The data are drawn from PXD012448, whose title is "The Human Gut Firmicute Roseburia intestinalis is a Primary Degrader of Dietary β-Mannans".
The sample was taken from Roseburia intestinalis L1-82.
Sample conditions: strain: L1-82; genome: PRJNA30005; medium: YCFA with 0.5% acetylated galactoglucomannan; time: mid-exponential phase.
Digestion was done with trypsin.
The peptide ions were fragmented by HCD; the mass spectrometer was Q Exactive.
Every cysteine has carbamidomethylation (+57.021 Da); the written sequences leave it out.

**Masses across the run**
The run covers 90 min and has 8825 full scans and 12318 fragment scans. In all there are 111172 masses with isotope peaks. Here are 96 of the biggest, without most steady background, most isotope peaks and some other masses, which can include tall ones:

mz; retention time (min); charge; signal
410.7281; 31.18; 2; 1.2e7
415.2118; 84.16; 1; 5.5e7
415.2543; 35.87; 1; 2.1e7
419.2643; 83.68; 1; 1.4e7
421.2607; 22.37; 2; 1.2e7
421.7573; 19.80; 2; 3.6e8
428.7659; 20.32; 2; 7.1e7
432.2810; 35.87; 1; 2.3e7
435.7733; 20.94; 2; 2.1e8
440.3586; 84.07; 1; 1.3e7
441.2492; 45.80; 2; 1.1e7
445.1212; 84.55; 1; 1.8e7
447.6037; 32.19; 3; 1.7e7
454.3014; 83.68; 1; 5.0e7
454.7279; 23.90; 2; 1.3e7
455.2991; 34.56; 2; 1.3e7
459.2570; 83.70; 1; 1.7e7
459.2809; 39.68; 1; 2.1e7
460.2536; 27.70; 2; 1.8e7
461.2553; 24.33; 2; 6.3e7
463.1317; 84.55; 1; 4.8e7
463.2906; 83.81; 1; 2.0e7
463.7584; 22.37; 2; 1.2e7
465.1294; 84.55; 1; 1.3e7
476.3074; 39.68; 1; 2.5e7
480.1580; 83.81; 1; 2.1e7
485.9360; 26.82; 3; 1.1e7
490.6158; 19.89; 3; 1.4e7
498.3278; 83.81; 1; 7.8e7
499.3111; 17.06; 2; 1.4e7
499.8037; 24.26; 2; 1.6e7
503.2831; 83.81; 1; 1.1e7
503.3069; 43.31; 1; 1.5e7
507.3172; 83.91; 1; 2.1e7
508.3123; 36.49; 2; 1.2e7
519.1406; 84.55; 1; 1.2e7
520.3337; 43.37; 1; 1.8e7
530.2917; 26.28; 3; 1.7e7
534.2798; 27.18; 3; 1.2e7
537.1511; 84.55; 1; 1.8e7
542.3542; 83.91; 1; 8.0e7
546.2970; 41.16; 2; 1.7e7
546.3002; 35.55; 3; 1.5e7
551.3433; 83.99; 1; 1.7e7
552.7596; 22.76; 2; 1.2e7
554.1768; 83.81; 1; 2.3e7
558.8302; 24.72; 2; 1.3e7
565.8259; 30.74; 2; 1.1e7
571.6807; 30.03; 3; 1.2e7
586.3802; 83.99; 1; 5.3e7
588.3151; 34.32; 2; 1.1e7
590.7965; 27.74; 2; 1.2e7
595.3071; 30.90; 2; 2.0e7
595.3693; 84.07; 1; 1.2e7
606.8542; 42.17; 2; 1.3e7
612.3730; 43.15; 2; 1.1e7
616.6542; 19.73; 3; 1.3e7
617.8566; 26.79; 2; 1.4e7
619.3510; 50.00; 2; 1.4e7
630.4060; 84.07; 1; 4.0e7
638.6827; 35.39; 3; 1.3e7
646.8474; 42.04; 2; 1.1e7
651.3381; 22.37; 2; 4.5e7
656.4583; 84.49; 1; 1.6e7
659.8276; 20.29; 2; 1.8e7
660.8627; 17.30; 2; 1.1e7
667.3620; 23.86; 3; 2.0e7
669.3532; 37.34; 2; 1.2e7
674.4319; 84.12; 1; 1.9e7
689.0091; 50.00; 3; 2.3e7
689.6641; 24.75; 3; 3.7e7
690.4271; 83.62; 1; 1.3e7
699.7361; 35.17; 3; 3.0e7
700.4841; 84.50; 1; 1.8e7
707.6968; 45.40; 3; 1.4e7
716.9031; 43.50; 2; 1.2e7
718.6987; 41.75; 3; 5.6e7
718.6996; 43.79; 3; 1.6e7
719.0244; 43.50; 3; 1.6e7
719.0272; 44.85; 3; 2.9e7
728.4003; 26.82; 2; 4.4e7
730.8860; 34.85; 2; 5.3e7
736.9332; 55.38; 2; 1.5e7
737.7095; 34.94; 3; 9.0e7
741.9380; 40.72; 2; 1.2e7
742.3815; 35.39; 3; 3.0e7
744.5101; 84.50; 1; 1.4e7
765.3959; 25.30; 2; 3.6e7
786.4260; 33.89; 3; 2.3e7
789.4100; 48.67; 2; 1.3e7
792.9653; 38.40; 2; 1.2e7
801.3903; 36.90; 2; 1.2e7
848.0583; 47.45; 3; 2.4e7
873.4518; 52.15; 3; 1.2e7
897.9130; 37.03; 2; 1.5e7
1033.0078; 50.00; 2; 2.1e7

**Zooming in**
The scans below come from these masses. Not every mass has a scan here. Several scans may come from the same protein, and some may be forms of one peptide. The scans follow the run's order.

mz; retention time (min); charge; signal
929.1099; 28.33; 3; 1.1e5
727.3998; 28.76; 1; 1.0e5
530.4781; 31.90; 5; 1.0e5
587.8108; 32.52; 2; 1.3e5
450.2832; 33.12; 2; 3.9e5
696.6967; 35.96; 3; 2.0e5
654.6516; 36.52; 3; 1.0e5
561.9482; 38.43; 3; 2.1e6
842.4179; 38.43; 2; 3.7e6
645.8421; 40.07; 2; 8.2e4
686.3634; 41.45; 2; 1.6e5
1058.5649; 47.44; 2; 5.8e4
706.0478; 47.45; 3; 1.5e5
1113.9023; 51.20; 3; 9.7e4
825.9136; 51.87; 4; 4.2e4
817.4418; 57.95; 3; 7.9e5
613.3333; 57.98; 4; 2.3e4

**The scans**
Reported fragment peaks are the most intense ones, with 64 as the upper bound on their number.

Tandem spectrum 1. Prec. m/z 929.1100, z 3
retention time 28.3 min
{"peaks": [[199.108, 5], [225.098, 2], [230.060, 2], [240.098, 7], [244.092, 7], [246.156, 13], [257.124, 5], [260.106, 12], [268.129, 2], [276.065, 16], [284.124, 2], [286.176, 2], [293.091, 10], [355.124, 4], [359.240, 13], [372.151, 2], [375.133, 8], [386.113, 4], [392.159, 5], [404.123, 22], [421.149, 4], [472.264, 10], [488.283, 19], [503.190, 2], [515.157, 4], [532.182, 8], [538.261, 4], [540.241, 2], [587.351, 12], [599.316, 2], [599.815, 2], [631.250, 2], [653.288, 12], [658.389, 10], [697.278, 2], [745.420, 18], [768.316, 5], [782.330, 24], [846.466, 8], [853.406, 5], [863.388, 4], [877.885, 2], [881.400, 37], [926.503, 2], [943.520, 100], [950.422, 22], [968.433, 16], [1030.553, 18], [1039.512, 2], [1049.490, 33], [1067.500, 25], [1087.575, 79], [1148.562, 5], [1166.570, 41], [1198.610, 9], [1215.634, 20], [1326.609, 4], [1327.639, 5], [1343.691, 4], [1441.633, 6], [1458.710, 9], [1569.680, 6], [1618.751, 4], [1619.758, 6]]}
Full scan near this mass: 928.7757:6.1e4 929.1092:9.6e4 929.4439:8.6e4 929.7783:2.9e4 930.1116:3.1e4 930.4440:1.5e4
Ranking: not identified

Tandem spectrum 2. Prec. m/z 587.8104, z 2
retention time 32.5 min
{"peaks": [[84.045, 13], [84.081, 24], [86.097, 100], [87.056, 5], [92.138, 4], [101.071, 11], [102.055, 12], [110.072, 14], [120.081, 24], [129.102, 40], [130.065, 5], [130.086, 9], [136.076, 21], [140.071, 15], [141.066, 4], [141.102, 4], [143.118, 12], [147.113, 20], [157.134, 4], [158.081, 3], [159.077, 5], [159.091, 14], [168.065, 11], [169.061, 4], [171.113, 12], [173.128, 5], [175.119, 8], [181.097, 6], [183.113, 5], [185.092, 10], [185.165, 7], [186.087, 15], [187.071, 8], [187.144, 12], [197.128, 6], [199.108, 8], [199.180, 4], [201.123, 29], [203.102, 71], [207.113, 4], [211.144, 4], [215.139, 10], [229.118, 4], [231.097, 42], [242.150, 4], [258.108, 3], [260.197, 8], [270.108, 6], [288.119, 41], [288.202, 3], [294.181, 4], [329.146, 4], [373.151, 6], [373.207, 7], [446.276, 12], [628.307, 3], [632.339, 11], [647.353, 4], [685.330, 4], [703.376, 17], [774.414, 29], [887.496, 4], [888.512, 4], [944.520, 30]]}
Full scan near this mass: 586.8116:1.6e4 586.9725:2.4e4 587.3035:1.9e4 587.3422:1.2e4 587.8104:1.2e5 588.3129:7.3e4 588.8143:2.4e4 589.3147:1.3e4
Ranking:
* TEGLAAGEWLK - very high
Source protein: ABC transporter periplasmic-binding protein YtfQ (ytfQ_2, C7GGA9)
Identified fragments:
| m/z | ion |
|---|---|
| 84.045 | Imm-E-H2O |
| 84.081 | Imm-K-NH3 |
| 86.097 | Imm-L/I |
| 102.055 | Imm-E |
| 129.102 | y1-H2O+ |
| 130.086 | y1-NH3+ |
| 143.118 | internal GL-CO |
| 147.113 | y1+ |
| 159.077 | internal EG-CO |
| 159.091 | Imm-W |
| 169.061 | internal EG-H2O |
| 171.113 | internal GL |
| 187.071 | internal EG |
| 203.102 | a2+ |
| 231.097 | b2+ |
| 242.150 | internal GLA |
| 258.108 | internal AGE |
| 260.197 | y2+ |
| 270.108 | b3-H2O+ |
| 288.119 | b3+ |
| 329.146 | internal AAGE |
| 373.151 | internal GEW |
| 446.276 | y3+ |
| 632.339 | y5+ |
| 703.376 | y6+ |
| 774.414 | y7+ |
| 887.496 | y8+ |
| 944.520 | y9+ |

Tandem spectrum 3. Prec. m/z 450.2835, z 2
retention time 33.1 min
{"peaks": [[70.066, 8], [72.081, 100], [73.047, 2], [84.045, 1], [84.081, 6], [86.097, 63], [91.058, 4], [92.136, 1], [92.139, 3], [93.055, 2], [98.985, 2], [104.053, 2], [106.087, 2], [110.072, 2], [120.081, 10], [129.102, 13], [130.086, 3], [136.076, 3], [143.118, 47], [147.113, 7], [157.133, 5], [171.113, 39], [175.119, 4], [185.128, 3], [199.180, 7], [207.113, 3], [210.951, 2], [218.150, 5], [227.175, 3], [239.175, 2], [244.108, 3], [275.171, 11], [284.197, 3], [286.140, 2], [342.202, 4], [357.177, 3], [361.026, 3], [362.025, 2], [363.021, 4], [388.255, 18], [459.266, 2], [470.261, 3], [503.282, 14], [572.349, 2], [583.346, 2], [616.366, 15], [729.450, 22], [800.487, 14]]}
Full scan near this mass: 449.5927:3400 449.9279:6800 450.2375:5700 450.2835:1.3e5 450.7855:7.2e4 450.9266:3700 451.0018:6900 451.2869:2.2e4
Ranking:
* VALLDLGAK - very high
Source protein: Carbamoyl phosphate synthase small chain (carA, C7G588)
Identified fragments:
| m/z | ion |
|---|---|
| 72.081 | Imm-V |
| 84.081 | Imm-K-NH3 |
| 86.097 | Imm-L/I |
| 129.102 | y1-H2O+ |
| 130.086 | y1-NH3+ |
| 143.118 | a2+ |
| 147.113 | y1+ |
| 157.133 | internal AL-CO |
| 171.113 | b2+ |
| 185.128 | internal AL |
| 199.180 | internal LL-CO |
| 218.150 | y2+ |
| 227.175 | internal LL |
| 275.171 | y3+ |
| 284.197 | b3+ |
| 286.140 | internal DLG |
| 342.202 | internal LLD |
| 357.177 | internal DLGA |
| 388.255 | y4+ |
| 503.282 | y5+ |
| 616.366 | y6+ |
| 729.450 | y7+ |
| 800.487 | y8+ |

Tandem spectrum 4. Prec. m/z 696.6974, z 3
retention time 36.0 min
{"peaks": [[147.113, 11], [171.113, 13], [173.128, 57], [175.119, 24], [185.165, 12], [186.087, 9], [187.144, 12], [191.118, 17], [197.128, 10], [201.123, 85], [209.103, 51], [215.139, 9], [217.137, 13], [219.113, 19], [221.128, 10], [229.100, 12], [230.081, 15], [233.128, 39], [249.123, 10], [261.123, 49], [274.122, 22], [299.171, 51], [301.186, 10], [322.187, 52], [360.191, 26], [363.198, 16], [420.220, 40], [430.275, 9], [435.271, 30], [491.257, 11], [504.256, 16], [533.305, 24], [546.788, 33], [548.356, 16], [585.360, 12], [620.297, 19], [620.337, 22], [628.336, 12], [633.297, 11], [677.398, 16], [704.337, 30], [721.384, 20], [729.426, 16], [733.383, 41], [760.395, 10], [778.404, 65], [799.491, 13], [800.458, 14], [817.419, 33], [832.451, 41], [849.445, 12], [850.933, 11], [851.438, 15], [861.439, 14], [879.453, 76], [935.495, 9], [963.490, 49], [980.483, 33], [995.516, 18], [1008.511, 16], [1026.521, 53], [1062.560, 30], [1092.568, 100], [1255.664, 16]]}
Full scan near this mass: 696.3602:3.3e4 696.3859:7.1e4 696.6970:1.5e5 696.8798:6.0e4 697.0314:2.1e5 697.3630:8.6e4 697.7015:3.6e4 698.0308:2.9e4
Ranking:
* AHLILEDGNVFTGTSIGSTR - very high
Source protein: Carbamoyl phosphate synthase small chain (carA, C7G588)
Identified fragments:
| m/z | ion |
|---|---|
| 175.119 | y1+ |
| 209.103 | b2+ |
| 322.187 | b3+ |
| 363.198 | y3+ |
| 420.220 | y4+ |
| 435.271 | b4+ |
| 533.305 | y5+ |
| 548.356 | b5+ |
| 620.337 | y6+ |
| 677.398 | b6+ |
| 721.384 | y7+ |
| 760.395 | y8-H2O+ |
| 778.404 | y8+ |
| 849.445 | b8+ |
| 861.439 | y9-H2O+ |
| 879.453 | y9+ |
| 935.495 | a9+ |
| 963.490 | b9+ |
| 1008.511 | y10-H2O+ |
| 1026.521 | y10+ |
| 1062.560 | b10+ |
Probably co-isolated: AAMLAIM(ox)NPDDKAGLEAALR [z=3] - b3+ 274.122, y4+ 430.275, y7+ 729.426, y8+ 800.458, y12+ 1255.664

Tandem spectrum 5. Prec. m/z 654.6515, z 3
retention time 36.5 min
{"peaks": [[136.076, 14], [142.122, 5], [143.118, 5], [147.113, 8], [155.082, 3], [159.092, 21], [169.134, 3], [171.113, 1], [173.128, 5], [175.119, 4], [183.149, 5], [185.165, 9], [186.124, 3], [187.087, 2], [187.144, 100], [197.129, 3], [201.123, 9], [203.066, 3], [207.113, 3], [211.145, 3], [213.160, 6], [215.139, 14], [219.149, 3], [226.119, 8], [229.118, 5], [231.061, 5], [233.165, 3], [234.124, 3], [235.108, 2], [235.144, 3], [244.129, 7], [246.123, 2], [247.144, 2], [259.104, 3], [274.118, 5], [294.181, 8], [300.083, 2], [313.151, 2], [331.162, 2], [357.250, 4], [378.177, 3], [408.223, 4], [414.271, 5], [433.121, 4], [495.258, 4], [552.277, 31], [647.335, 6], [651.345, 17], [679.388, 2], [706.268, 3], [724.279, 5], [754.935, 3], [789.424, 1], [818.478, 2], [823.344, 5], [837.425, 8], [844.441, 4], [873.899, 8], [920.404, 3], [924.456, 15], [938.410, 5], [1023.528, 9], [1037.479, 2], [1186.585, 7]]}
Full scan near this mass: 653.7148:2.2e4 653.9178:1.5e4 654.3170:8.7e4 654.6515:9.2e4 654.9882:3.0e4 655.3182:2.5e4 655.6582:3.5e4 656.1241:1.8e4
Ranking:
* TIDDSDKYVSWVGSNFK selected as M+1 - very high
Source protein: ABC transporter periplasmic-binding protein YtfQ (ytfQ_2, C7GGA9)
Identified fragments:
| m/z | ion |
|---|---|
| 136.076 | Imm-Y |
| 147.113 | y1+ |
| 159.092 | Imm-W |
| 187.144 | a2+ |
| 197.129 | b2-H2O+ |
| 201.123 | internal ID-CO |
| 203.066 | internal DS |
| 215.139 | b2+ |
| 229.118 | internal ID |
| 231.061 | internal DD |
| 244.129 | internal DK |
| 246.123 | internal SW-CO |
| 259.104 | internal GSN |
| 274.118 | internal SW |
| 294.181 | y2+ |
| 313.151 | internal SDK-H2O |
| 331.162 | internal SDK |
| 408.223 | y3+ |
| 433.121 | internal DDSD |
| 495.258 | y4+ |
| 552.277 | y5+ |
| 651.345 | y6+ |
| 837.425 | y7+ |
| 873.899 | y15++ |
| 920.404 | b8-H2O+ |
| 924.456 | y8+ |
| 938.410 | b8+ |
| 1023.528 | y9+ |
| 1037.479 | b9+ |
| 1186.585 | y10+ |

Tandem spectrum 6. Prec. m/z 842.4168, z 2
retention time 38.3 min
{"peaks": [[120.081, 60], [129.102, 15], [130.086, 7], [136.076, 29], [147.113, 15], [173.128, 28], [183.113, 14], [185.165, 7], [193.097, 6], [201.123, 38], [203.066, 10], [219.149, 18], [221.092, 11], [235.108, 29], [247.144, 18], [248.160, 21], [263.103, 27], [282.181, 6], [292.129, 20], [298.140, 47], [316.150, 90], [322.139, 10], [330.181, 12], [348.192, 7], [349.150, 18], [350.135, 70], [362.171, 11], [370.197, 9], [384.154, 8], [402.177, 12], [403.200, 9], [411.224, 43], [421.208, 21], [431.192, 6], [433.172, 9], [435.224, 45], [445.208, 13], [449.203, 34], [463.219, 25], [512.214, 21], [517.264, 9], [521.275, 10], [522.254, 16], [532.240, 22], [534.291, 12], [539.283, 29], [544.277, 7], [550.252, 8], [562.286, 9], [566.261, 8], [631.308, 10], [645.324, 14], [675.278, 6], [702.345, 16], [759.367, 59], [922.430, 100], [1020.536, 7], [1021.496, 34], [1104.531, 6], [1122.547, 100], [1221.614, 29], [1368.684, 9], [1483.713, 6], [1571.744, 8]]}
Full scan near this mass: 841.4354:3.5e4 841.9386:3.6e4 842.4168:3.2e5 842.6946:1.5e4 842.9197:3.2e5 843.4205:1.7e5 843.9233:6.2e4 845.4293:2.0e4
Ranking:
* ISDFVTVYGYQYTK - very high
Source protein: Uncharacterized protein (RIL182_02464, C7GH51)
Identified fragments:
| m/z | ion |
|---|---|
| 120.081 | Imm-F |
| 129.102 | y1-H2O+ |
| 130.086 | y1-NH3+ |
| 136.076 | Imm-Y |
| 147.113 | y1+ |
| 173.128 | a2+ |
| 183.113 | b2-H2O+ |
| 193.097 | internal YG-CO |
| 201.123 | b2+ |
| 203.066 | internal SD |
| 219.149 | internal FV-CO |
| 221.092 | internal YG |
| 235.108 | internal DF-CO |
| 247.144 | internal FV |
| 248.160 | y2+ |
| 263.103 | internal DF |
| 292.129 | internal YQ |
| 298.140 | b3-H2O+ |
| 316.150 | b3+ |
| 330.181 | internal FVT-H2O |
| 348.192 | internal FVT |
| 349.150 | internal GYQ |
| 350.135 | internal SDF |
| 362.171 | internal DFV |
| 384.154 | internal YGY |
| 411.224 | y3+ |
| 421.208 | internal TVYG |
| 435.224 | a4+ |
| 445.208 | b4-H2O+ |
| 449.203 | internal SDFV |
| 463.219 | b4+ |
| 512.214 | internal YGYQ |
| 521.275 | y4-H2O+ |
| 522.254 | y4-NH3+ |
| 534.291 | a5+ |
| 539.283 | y4+ |
| 544.277 | b5-H2O+ |
| 562.286 | b5+ |
| 645.324 | b6-H2O+ |
| 702.345 | y5+ |
| 759.367 | y6+ |
| 922.430 | y7+ |
| 1021.496 | y8+ |
| 1104.531 | y9-H2O+ |
| 1122.547 | y9+ |
| 1221.614 | y10+ |
| 1368.684 | y11+ |
| 1483.713 | y12+ |

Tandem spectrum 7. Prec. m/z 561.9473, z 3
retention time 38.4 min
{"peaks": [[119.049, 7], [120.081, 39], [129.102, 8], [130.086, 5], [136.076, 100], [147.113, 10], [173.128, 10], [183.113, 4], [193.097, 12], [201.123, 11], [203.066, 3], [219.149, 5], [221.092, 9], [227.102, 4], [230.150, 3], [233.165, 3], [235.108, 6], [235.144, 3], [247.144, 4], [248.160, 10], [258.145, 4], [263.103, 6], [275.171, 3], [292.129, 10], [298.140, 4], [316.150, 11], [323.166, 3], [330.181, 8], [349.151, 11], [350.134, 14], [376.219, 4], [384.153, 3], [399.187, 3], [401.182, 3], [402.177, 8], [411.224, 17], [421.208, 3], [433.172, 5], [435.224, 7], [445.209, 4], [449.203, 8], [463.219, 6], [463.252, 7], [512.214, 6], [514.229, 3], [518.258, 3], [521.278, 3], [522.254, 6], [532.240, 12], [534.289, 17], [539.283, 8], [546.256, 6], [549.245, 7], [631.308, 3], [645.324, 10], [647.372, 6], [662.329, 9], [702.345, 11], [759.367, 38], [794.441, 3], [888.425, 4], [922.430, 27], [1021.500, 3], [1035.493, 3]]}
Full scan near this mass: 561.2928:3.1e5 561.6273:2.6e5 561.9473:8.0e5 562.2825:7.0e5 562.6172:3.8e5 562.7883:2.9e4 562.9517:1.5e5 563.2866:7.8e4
Same neutral mass as scan 6, at another charge and at about the same time. The peaks in common include that scan's y1+, y2+, y3+, y4+, y5+, y6+, y7+ and y8+.
Ranking:
* ISDFVTVYGYQYTK - very high
Source protein: Uncharacterized protein (RIL182_02464, C7GH51)
Identified fragments:
| m/z | ion |
|---|---|
| 120.081 | Imm-F |
| 129.102 | y1-H2O+ |
| 130.086 | y1-NH3+ |
| 136.076 | Imm-Y |
| 147.113 | y1+ |
| 173.128 | a2+ |
| 183.113 | b2-H2O+ |
| 193.097 | internal YG-CO |
| 201.123 | b2+ |
| 203.066 | internal SD |
| 219.149 | internal FV-CO |
| 221.092 | internal YG |
| 230.150 | y2-H2O+ |
| 235.108 | internal DF-CO |
| 247.144 | internal FV |
| 248.160 | y2+ |
| 263.103 | internal DF |
| 292.129 | internal YQ |
| 298.140 | b3-H2O+ |
| 316.150 | b3+ |
| 349.151 | internal GYQ |
| 350.134 | internal SDF |
| 384.153 | internal YGY |
| 411.224 | y3+ |
| 421.208 | internal TVYG |
| 435.224 | a4+ |
| 445.209 | b4-H2O+ |
| 449.203 | internal SDFV |
| 463.219 | b4+ |
| 463.252 | internal VTVY |
| 512.214 | internal YGYQ |
| 522.254 | y4-NH3+ |
| 539.283 | y4+ |
| 645.324 | b6-H2O+ |
| 702.345 | y5+ |
| 759.367 | y6+ |
| 922.430 | y7+ |
| 1021.500 | y8+ |

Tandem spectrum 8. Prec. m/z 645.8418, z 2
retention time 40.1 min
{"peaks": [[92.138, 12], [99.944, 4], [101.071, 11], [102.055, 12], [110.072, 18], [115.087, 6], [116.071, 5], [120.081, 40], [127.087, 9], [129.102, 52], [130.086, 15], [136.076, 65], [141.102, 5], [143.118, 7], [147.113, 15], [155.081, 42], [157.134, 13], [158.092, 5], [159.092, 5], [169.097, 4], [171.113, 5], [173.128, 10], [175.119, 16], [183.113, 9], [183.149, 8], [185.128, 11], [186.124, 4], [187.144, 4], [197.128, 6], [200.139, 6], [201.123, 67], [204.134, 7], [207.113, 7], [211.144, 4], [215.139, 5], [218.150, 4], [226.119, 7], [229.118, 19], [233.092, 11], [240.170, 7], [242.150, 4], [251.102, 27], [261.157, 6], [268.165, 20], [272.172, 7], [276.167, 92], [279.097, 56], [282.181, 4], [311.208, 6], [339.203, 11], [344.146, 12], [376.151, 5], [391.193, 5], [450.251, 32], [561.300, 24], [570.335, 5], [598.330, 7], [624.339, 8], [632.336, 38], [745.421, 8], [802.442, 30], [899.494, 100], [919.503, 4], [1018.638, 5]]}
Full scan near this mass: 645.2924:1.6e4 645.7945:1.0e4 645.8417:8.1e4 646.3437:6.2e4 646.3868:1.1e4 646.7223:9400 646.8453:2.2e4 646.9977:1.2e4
Ranking:
* YDIPGIAGIDTR - very high
Source protein: Carbamoyl phosphate synthase small chain (carA, C7G588)
Identified fragments:
| m/z | ion |
|---|---|
| 127.087 | internal PG-CO |
| 136.076 | Imm-Y |
| 143.118 | internal GI-CO |
| 155.081 | internal PG |
| 157.134 | internal IA-CO |
| 158.092 | y1-NH3+ |
| 171.113 | internal GI |
| 175.119 | y1+ |
| 183.149 | internal IP-CO |
| 185.128 | internal IA |
| 201.123 | internal DI-CO |
| 211.144 | internal IP |
| 229.118 | internal DI |
| 242.150 | internal GIA |
| 251.102 | a2+ |
| 268.165 | internal IPG |
| 276.167 | y2+ |
| 279.097 | b2+ |
| 339.203 | internal PGIA |
| 391.193 | y3+ |
| 450.251 | y9++ |
| 561.300 | y5+ |
| 632.336 | y6+ |
| 745.421 | y7+ |
| 802.442 | y8+ |
| 899.494 | y9+ |

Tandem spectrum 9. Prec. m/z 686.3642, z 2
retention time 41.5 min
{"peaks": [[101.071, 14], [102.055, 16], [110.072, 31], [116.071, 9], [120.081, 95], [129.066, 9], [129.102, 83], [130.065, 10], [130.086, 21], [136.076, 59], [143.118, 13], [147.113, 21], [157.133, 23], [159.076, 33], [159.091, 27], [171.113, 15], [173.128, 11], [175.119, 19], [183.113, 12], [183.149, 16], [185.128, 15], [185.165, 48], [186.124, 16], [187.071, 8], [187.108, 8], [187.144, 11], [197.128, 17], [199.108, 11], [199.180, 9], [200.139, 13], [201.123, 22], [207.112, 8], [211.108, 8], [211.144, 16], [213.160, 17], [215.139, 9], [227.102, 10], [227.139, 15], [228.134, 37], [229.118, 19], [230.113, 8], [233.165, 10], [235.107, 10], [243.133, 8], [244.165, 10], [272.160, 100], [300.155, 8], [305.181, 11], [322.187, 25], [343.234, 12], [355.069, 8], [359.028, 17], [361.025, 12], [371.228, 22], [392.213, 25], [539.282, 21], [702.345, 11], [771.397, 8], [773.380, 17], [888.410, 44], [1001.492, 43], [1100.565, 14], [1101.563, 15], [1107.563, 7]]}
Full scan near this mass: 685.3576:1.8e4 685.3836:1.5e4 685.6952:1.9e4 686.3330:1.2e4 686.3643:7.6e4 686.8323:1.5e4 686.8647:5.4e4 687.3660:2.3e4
Ranking:
* TGLVIDAYFSGTK - very high
Source protein: Glycerol kinase (glpK, C7GAP8)
Identified fragments:
| m/z | ion |
|---|---|
| 120.081 | Imm-F |
| 129.102 | y1-H2O+ |
| 130.086 | y1-NH3+ |
| 136.076 | Imm-Y |
| 143.118 | internal GL-CO |
| 147.113 | y1+ |
| 159.076 | b2+ |
| 171.113 | internal GL |
| 185.165 | internal LV-CO |
| 187.071 | internal DA |
| 201.123 | internal ID-CO |
| 207.112 | internal AY-CO |
| 213.160 | internal LV |
| 229.118 | internal ID |
| 235.107 | internal AY |
| 244.165 | a3+ |
| 272.160 | b3+ |
| 300.155 | internal IDA |
| 305.181 | y3+ |
| 343.234 | a4+ |
| 371.228 | b4+ |
| 392.213 | y4+ |
| 539.282 | y5+ |
| 702.345 | y6+ |
| 773.380 | y7+ |
| 888.410 | y8+ |
| 1001.492 | y9+ |
| 1100.565 | y10+ |
| 1101.563 | y10+ isotope |

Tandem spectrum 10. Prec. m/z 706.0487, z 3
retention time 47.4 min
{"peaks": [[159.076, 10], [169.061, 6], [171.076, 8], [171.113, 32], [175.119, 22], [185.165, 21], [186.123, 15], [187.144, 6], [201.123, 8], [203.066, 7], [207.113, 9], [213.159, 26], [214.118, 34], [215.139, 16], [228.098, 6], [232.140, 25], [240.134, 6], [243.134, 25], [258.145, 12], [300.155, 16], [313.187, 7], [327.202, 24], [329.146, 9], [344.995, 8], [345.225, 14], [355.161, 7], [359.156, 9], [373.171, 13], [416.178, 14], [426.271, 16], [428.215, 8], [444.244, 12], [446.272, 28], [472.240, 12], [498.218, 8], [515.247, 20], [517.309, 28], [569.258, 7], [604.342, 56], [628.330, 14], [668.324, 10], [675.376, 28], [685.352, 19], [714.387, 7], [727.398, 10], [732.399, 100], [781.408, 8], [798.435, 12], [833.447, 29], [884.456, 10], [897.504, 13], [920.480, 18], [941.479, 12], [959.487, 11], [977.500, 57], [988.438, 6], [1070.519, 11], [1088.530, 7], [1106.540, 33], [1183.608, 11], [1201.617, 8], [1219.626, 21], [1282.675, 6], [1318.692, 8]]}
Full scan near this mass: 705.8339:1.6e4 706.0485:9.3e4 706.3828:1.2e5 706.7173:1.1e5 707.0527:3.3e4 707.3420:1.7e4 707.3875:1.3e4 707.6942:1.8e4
Ranking:
* GISDVNVLVIEGSTGASATIGR - very high
Source protein: ABC transporter periplasmic-binding protein YtfQ (ytfQ_2, C7GGA9)
Identified fragments:
| m/z | ion |
|---|---|
| 159.076 | internal TG |
| 171.113 | b2+ |
| 175.119 | y1+ |
| 185.165 | internal VL-CO |
| 186.123 | internal VN-CO |
| 187.144 | internal TI-CO |
| 201.123 | internal IS |
| 203.066 | internal SD |
| 213.159 | internal VL |
| 214.118 | internal VN |
| 215.139 | internal TI |
| 232.140 | y2+ |
| 240.134 | b3-H2O+ |
| 243.134 | internal IE |
| 258.145 | b3+ |
| 300.155 | internal IEG |
| 313.187 | internal VNV |
| 327.202 | internal NVL |
| 329.146 | internal DVN |
| 345.225 | y3+ |
| 355.161 | b4-H2O+ |
| 373.171 | b4+ |
| 416.178 | internal SDVN |
| 426.271 | internal VNVL |
| 428.215 | internal DVNV |
| 444.244 | a5+ |
| 446.272 | y4+ |
| 472.240 | b5+ |
| 517.309 | y5+ |
| 569.258 | b6-NH3+ |
| 604.342 | y6+ |
| 668.324 | b7-NH3+ |
| 675.376 | y7+ |
| 685.352 | b7+ |
| 714.387 | y8-H2O+ |
| 732.399 | y8+ |
| 781.408 | b8-NH3+ |
| 798.435 | b8+ |
| 833.447 | y9+ |
| 897.504 | b9+ |
| 920.480 | y10+ |
| 959.487 | y11-H2O+ |
| 977.500 | y11+ |
| 1088.530 | y12-H2O+ |
| 1106.540 | y12+ |
| 1201.617 | y13-H2O+ |
| 1219.626 | y13+ |
| 1318.692 | y14+ |

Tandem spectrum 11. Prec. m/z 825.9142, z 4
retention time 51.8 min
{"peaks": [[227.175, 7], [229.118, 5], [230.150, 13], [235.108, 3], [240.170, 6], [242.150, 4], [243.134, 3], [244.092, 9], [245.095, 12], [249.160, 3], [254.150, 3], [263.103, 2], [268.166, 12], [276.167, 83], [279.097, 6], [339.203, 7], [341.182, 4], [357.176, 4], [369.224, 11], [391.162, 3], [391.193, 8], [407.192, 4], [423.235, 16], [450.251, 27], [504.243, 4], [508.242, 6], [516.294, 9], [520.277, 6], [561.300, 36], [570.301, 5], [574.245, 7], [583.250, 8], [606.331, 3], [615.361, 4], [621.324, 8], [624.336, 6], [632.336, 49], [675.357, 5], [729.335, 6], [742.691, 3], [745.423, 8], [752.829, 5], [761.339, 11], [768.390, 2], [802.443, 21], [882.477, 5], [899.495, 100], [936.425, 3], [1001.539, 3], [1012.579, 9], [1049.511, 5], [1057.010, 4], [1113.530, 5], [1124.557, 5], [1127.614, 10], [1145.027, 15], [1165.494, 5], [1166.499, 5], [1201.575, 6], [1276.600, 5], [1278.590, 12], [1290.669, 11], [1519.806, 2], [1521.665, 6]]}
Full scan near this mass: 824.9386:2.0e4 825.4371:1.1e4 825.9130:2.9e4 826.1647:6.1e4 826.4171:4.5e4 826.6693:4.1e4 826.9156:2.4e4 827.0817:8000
Compared with scan 8, the neutral mass is about 2009.96 Da heavier. The peaks in common include scan 8's y2+, y3+, y5+, y6+, y7+, y8+, y9+ and y9++.
Ranking:
* M(ox)PSNFREEGTIQDFLTKYDIPGIAGIDTR - very high
Source protein: Carbamoyl phosphate synthase small chain (carA, C7G588)
Identified fragments:
| m/z | ion |
|---|---|
| 229.118 | internal DI |
| 230.150 | internal TK |
| 235.108 | internal DF-CO |
| 242.150 | internal IQ |
| 244.092 | internal QD |
| 245.095 | b2+ |
| 263.103 | internal DF |
| 268.166 | internal IPG |
| 276.167 | y2+ |
| 279.097 | internal YD |
| 339.203 | internal PGIA |
| 357.176 | internal IQD |
| 391.162 | internal QDF |
| 391.193 | y3+ |
| 407.192 | internal KYD |
| 450.251 | y9++ |
| 504.243 | internal IQDF |
| 508.242 | internal TKYD |
| 520.277 | internal KYDI |
| 561.300 | y5+ |
| 574.245 | b10-H2O++ |
| 583.250 | b10++ |
| 632.336 | y6+ |
| 745.423 | y7+ |
| 752.829 | b13-NH3++ |
| 761.339 | b13++ |
| 802.443 | y8+ |
| 899.495 | y9+ |
| 1012.579 | y10+ |
| 1127.614 | y11+ |
| 1145.027 | b19++ |
| 1165.494 | b10+ |
| 1166.499 | b10+ isotope |
| 1201.575 | b20++ |
| 1278.590 | b11+ |
| 1290.669 | y12+ |
| 1519.806 | y14+ |
| 1521.665 | b13+ |

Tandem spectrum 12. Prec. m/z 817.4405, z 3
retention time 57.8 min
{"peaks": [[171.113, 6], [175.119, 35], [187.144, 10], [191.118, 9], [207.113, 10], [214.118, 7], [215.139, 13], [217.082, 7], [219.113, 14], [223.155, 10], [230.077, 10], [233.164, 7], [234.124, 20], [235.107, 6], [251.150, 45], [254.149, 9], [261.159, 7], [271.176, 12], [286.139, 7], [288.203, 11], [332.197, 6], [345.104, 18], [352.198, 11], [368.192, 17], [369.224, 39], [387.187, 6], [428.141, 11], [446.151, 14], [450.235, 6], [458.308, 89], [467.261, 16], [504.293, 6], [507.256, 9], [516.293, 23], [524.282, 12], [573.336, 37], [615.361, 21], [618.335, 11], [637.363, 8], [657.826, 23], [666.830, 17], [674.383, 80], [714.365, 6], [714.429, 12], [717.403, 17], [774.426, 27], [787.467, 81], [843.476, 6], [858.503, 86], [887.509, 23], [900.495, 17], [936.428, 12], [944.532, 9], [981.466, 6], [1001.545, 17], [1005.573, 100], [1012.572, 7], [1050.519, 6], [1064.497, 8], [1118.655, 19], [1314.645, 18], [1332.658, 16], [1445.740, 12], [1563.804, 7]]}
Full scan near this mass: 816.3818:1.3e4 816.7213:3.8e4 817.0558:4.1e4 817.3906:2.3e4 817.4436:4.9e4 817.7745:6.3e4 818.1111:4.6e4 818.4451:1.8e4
Ranking:
* IHPGVNVGIGGDDTLFALTDGILR - very high
Source protein: Large ribosomal subunit protein bL27 (rpmA, C7G7T1)
Identified fragments:
| m/z | ion |
|---|---|
| 171.113 | internal GI |
| 175.119 | y1+ |
| 187.144 | internal TL-CO |
| 191.118 | internal FA-CO |
| 214.118 | internal VN |
| 215.139 | internal TL |
| 217.082 | internal DT |
| 219.113 | internal FA |
| 223.155 | a2+ |
| 230.077 | internal GGD |
| 233.164 | internal LF-CO |
| 251.150 | b2+ |
| 254.149 | internal PGV |
| 261.159 | internal LF |
| 271.176 | y2-NH3+ |
| 286.139 | internal DGI |
| 288.203 | y2+ |
| 332.197 | internal LFA |
| 345.104 | internal GGDD |
| 368.192 | internal PGVN |
| 387.187 | internal LTDG |
| 458.308 | y4+ |
| 467.261 | internal PGVNV |
| 504.293 | b5+ |
| 524.282 | internal PGVNVG |
| 573.336 | y5+ |
| 618.335 | b6+ |
| 657.826 | b14-H2O++ |
| 666.830 | b14++ |
| 674.383 | y6+ |
| 714.365 | b15-H2O++ |
| 717.403 | b7+ |
| 774.426 | b8+ |
| 787.467 | y7+ |
| 858.503 | y8+ |
| 887.509 | b9+ |
| 944.532 | b10+ |
| 1001.545 | b11+ |
| 1005.573 | y9+ |
| 1118.655 | y10+ |
| 1314.645 | b14-H2O+ |
| 1332.658 | b14+ |
| 1445.740 | b15+ |
| 1563.804 | y15+ |

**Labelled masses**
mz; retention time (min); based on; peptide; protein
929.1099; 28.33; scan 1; not assigned; -
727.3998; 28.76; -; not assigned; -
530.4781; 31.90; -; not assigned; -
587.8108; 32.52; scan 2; TEGLAAGEWLK; ABC transporter periplasmic-binding protein YtfQ (C7GGA9)
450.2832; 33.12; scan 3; VALLDLGAK; carA
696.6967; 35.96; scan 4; AHLILEDGNVFTGTSIGSTR; carA
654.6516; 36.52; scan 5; TIDDSDKYVSWVGSNFK selected as M+1; ABC transporter periplasmic-binding protein YtfQ (C7GGA9)
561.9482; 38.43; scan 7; ISDFVTVYGYQYTK; Uncharacterized protein (C7GH51)
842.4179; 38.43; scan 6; ISDFVTVYGYQYTK; Uncharacterized protein (C7GH51)
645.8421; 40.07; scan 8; YDIPGIAGIDTR; carA
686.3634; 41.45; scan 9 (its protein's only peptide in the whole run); TGLVIDAYFSGTK; glpK (rests on one peptide)
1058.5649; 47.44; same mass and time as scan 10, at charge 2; GISDVNVLVIEGSTGASATIGR; ABC transporter periplasmic-binding protein YtfQ (C7GGA9)
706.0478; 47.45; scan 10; GISDVNVLVIEGSTGASATIGR; ABC transporter periplasmic-binding protein YtfQ (C7GGA9)
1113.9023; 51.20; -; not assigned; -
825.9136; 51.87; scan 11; M(ox)PSNFREEGTIQDFLTKYDIPGIAGIDTR; carA
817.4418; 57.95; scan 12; IHPGVNVGIGGDDTLFALTDGILR; rpmA
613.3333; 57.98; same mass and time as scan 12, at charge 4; IHPGVNVGIGGDDTLFALTDGILR; rpmA

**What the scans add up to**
- Scans 2, 5 and 10: 3 peptides of ABC transporter periplasmic-binding protein YtfQ (ytfQ_2, C7GGA9). These scans cover residues 161-188 and 195-216 of its 378 residues.
- Scans 3, 4, 8 and 11: 4 peptides of Carbamoyl phosphate synthase small chain (carA, C7G588). These scans cover residues 3-22, 85-113 and 171-179 of its 352 residues.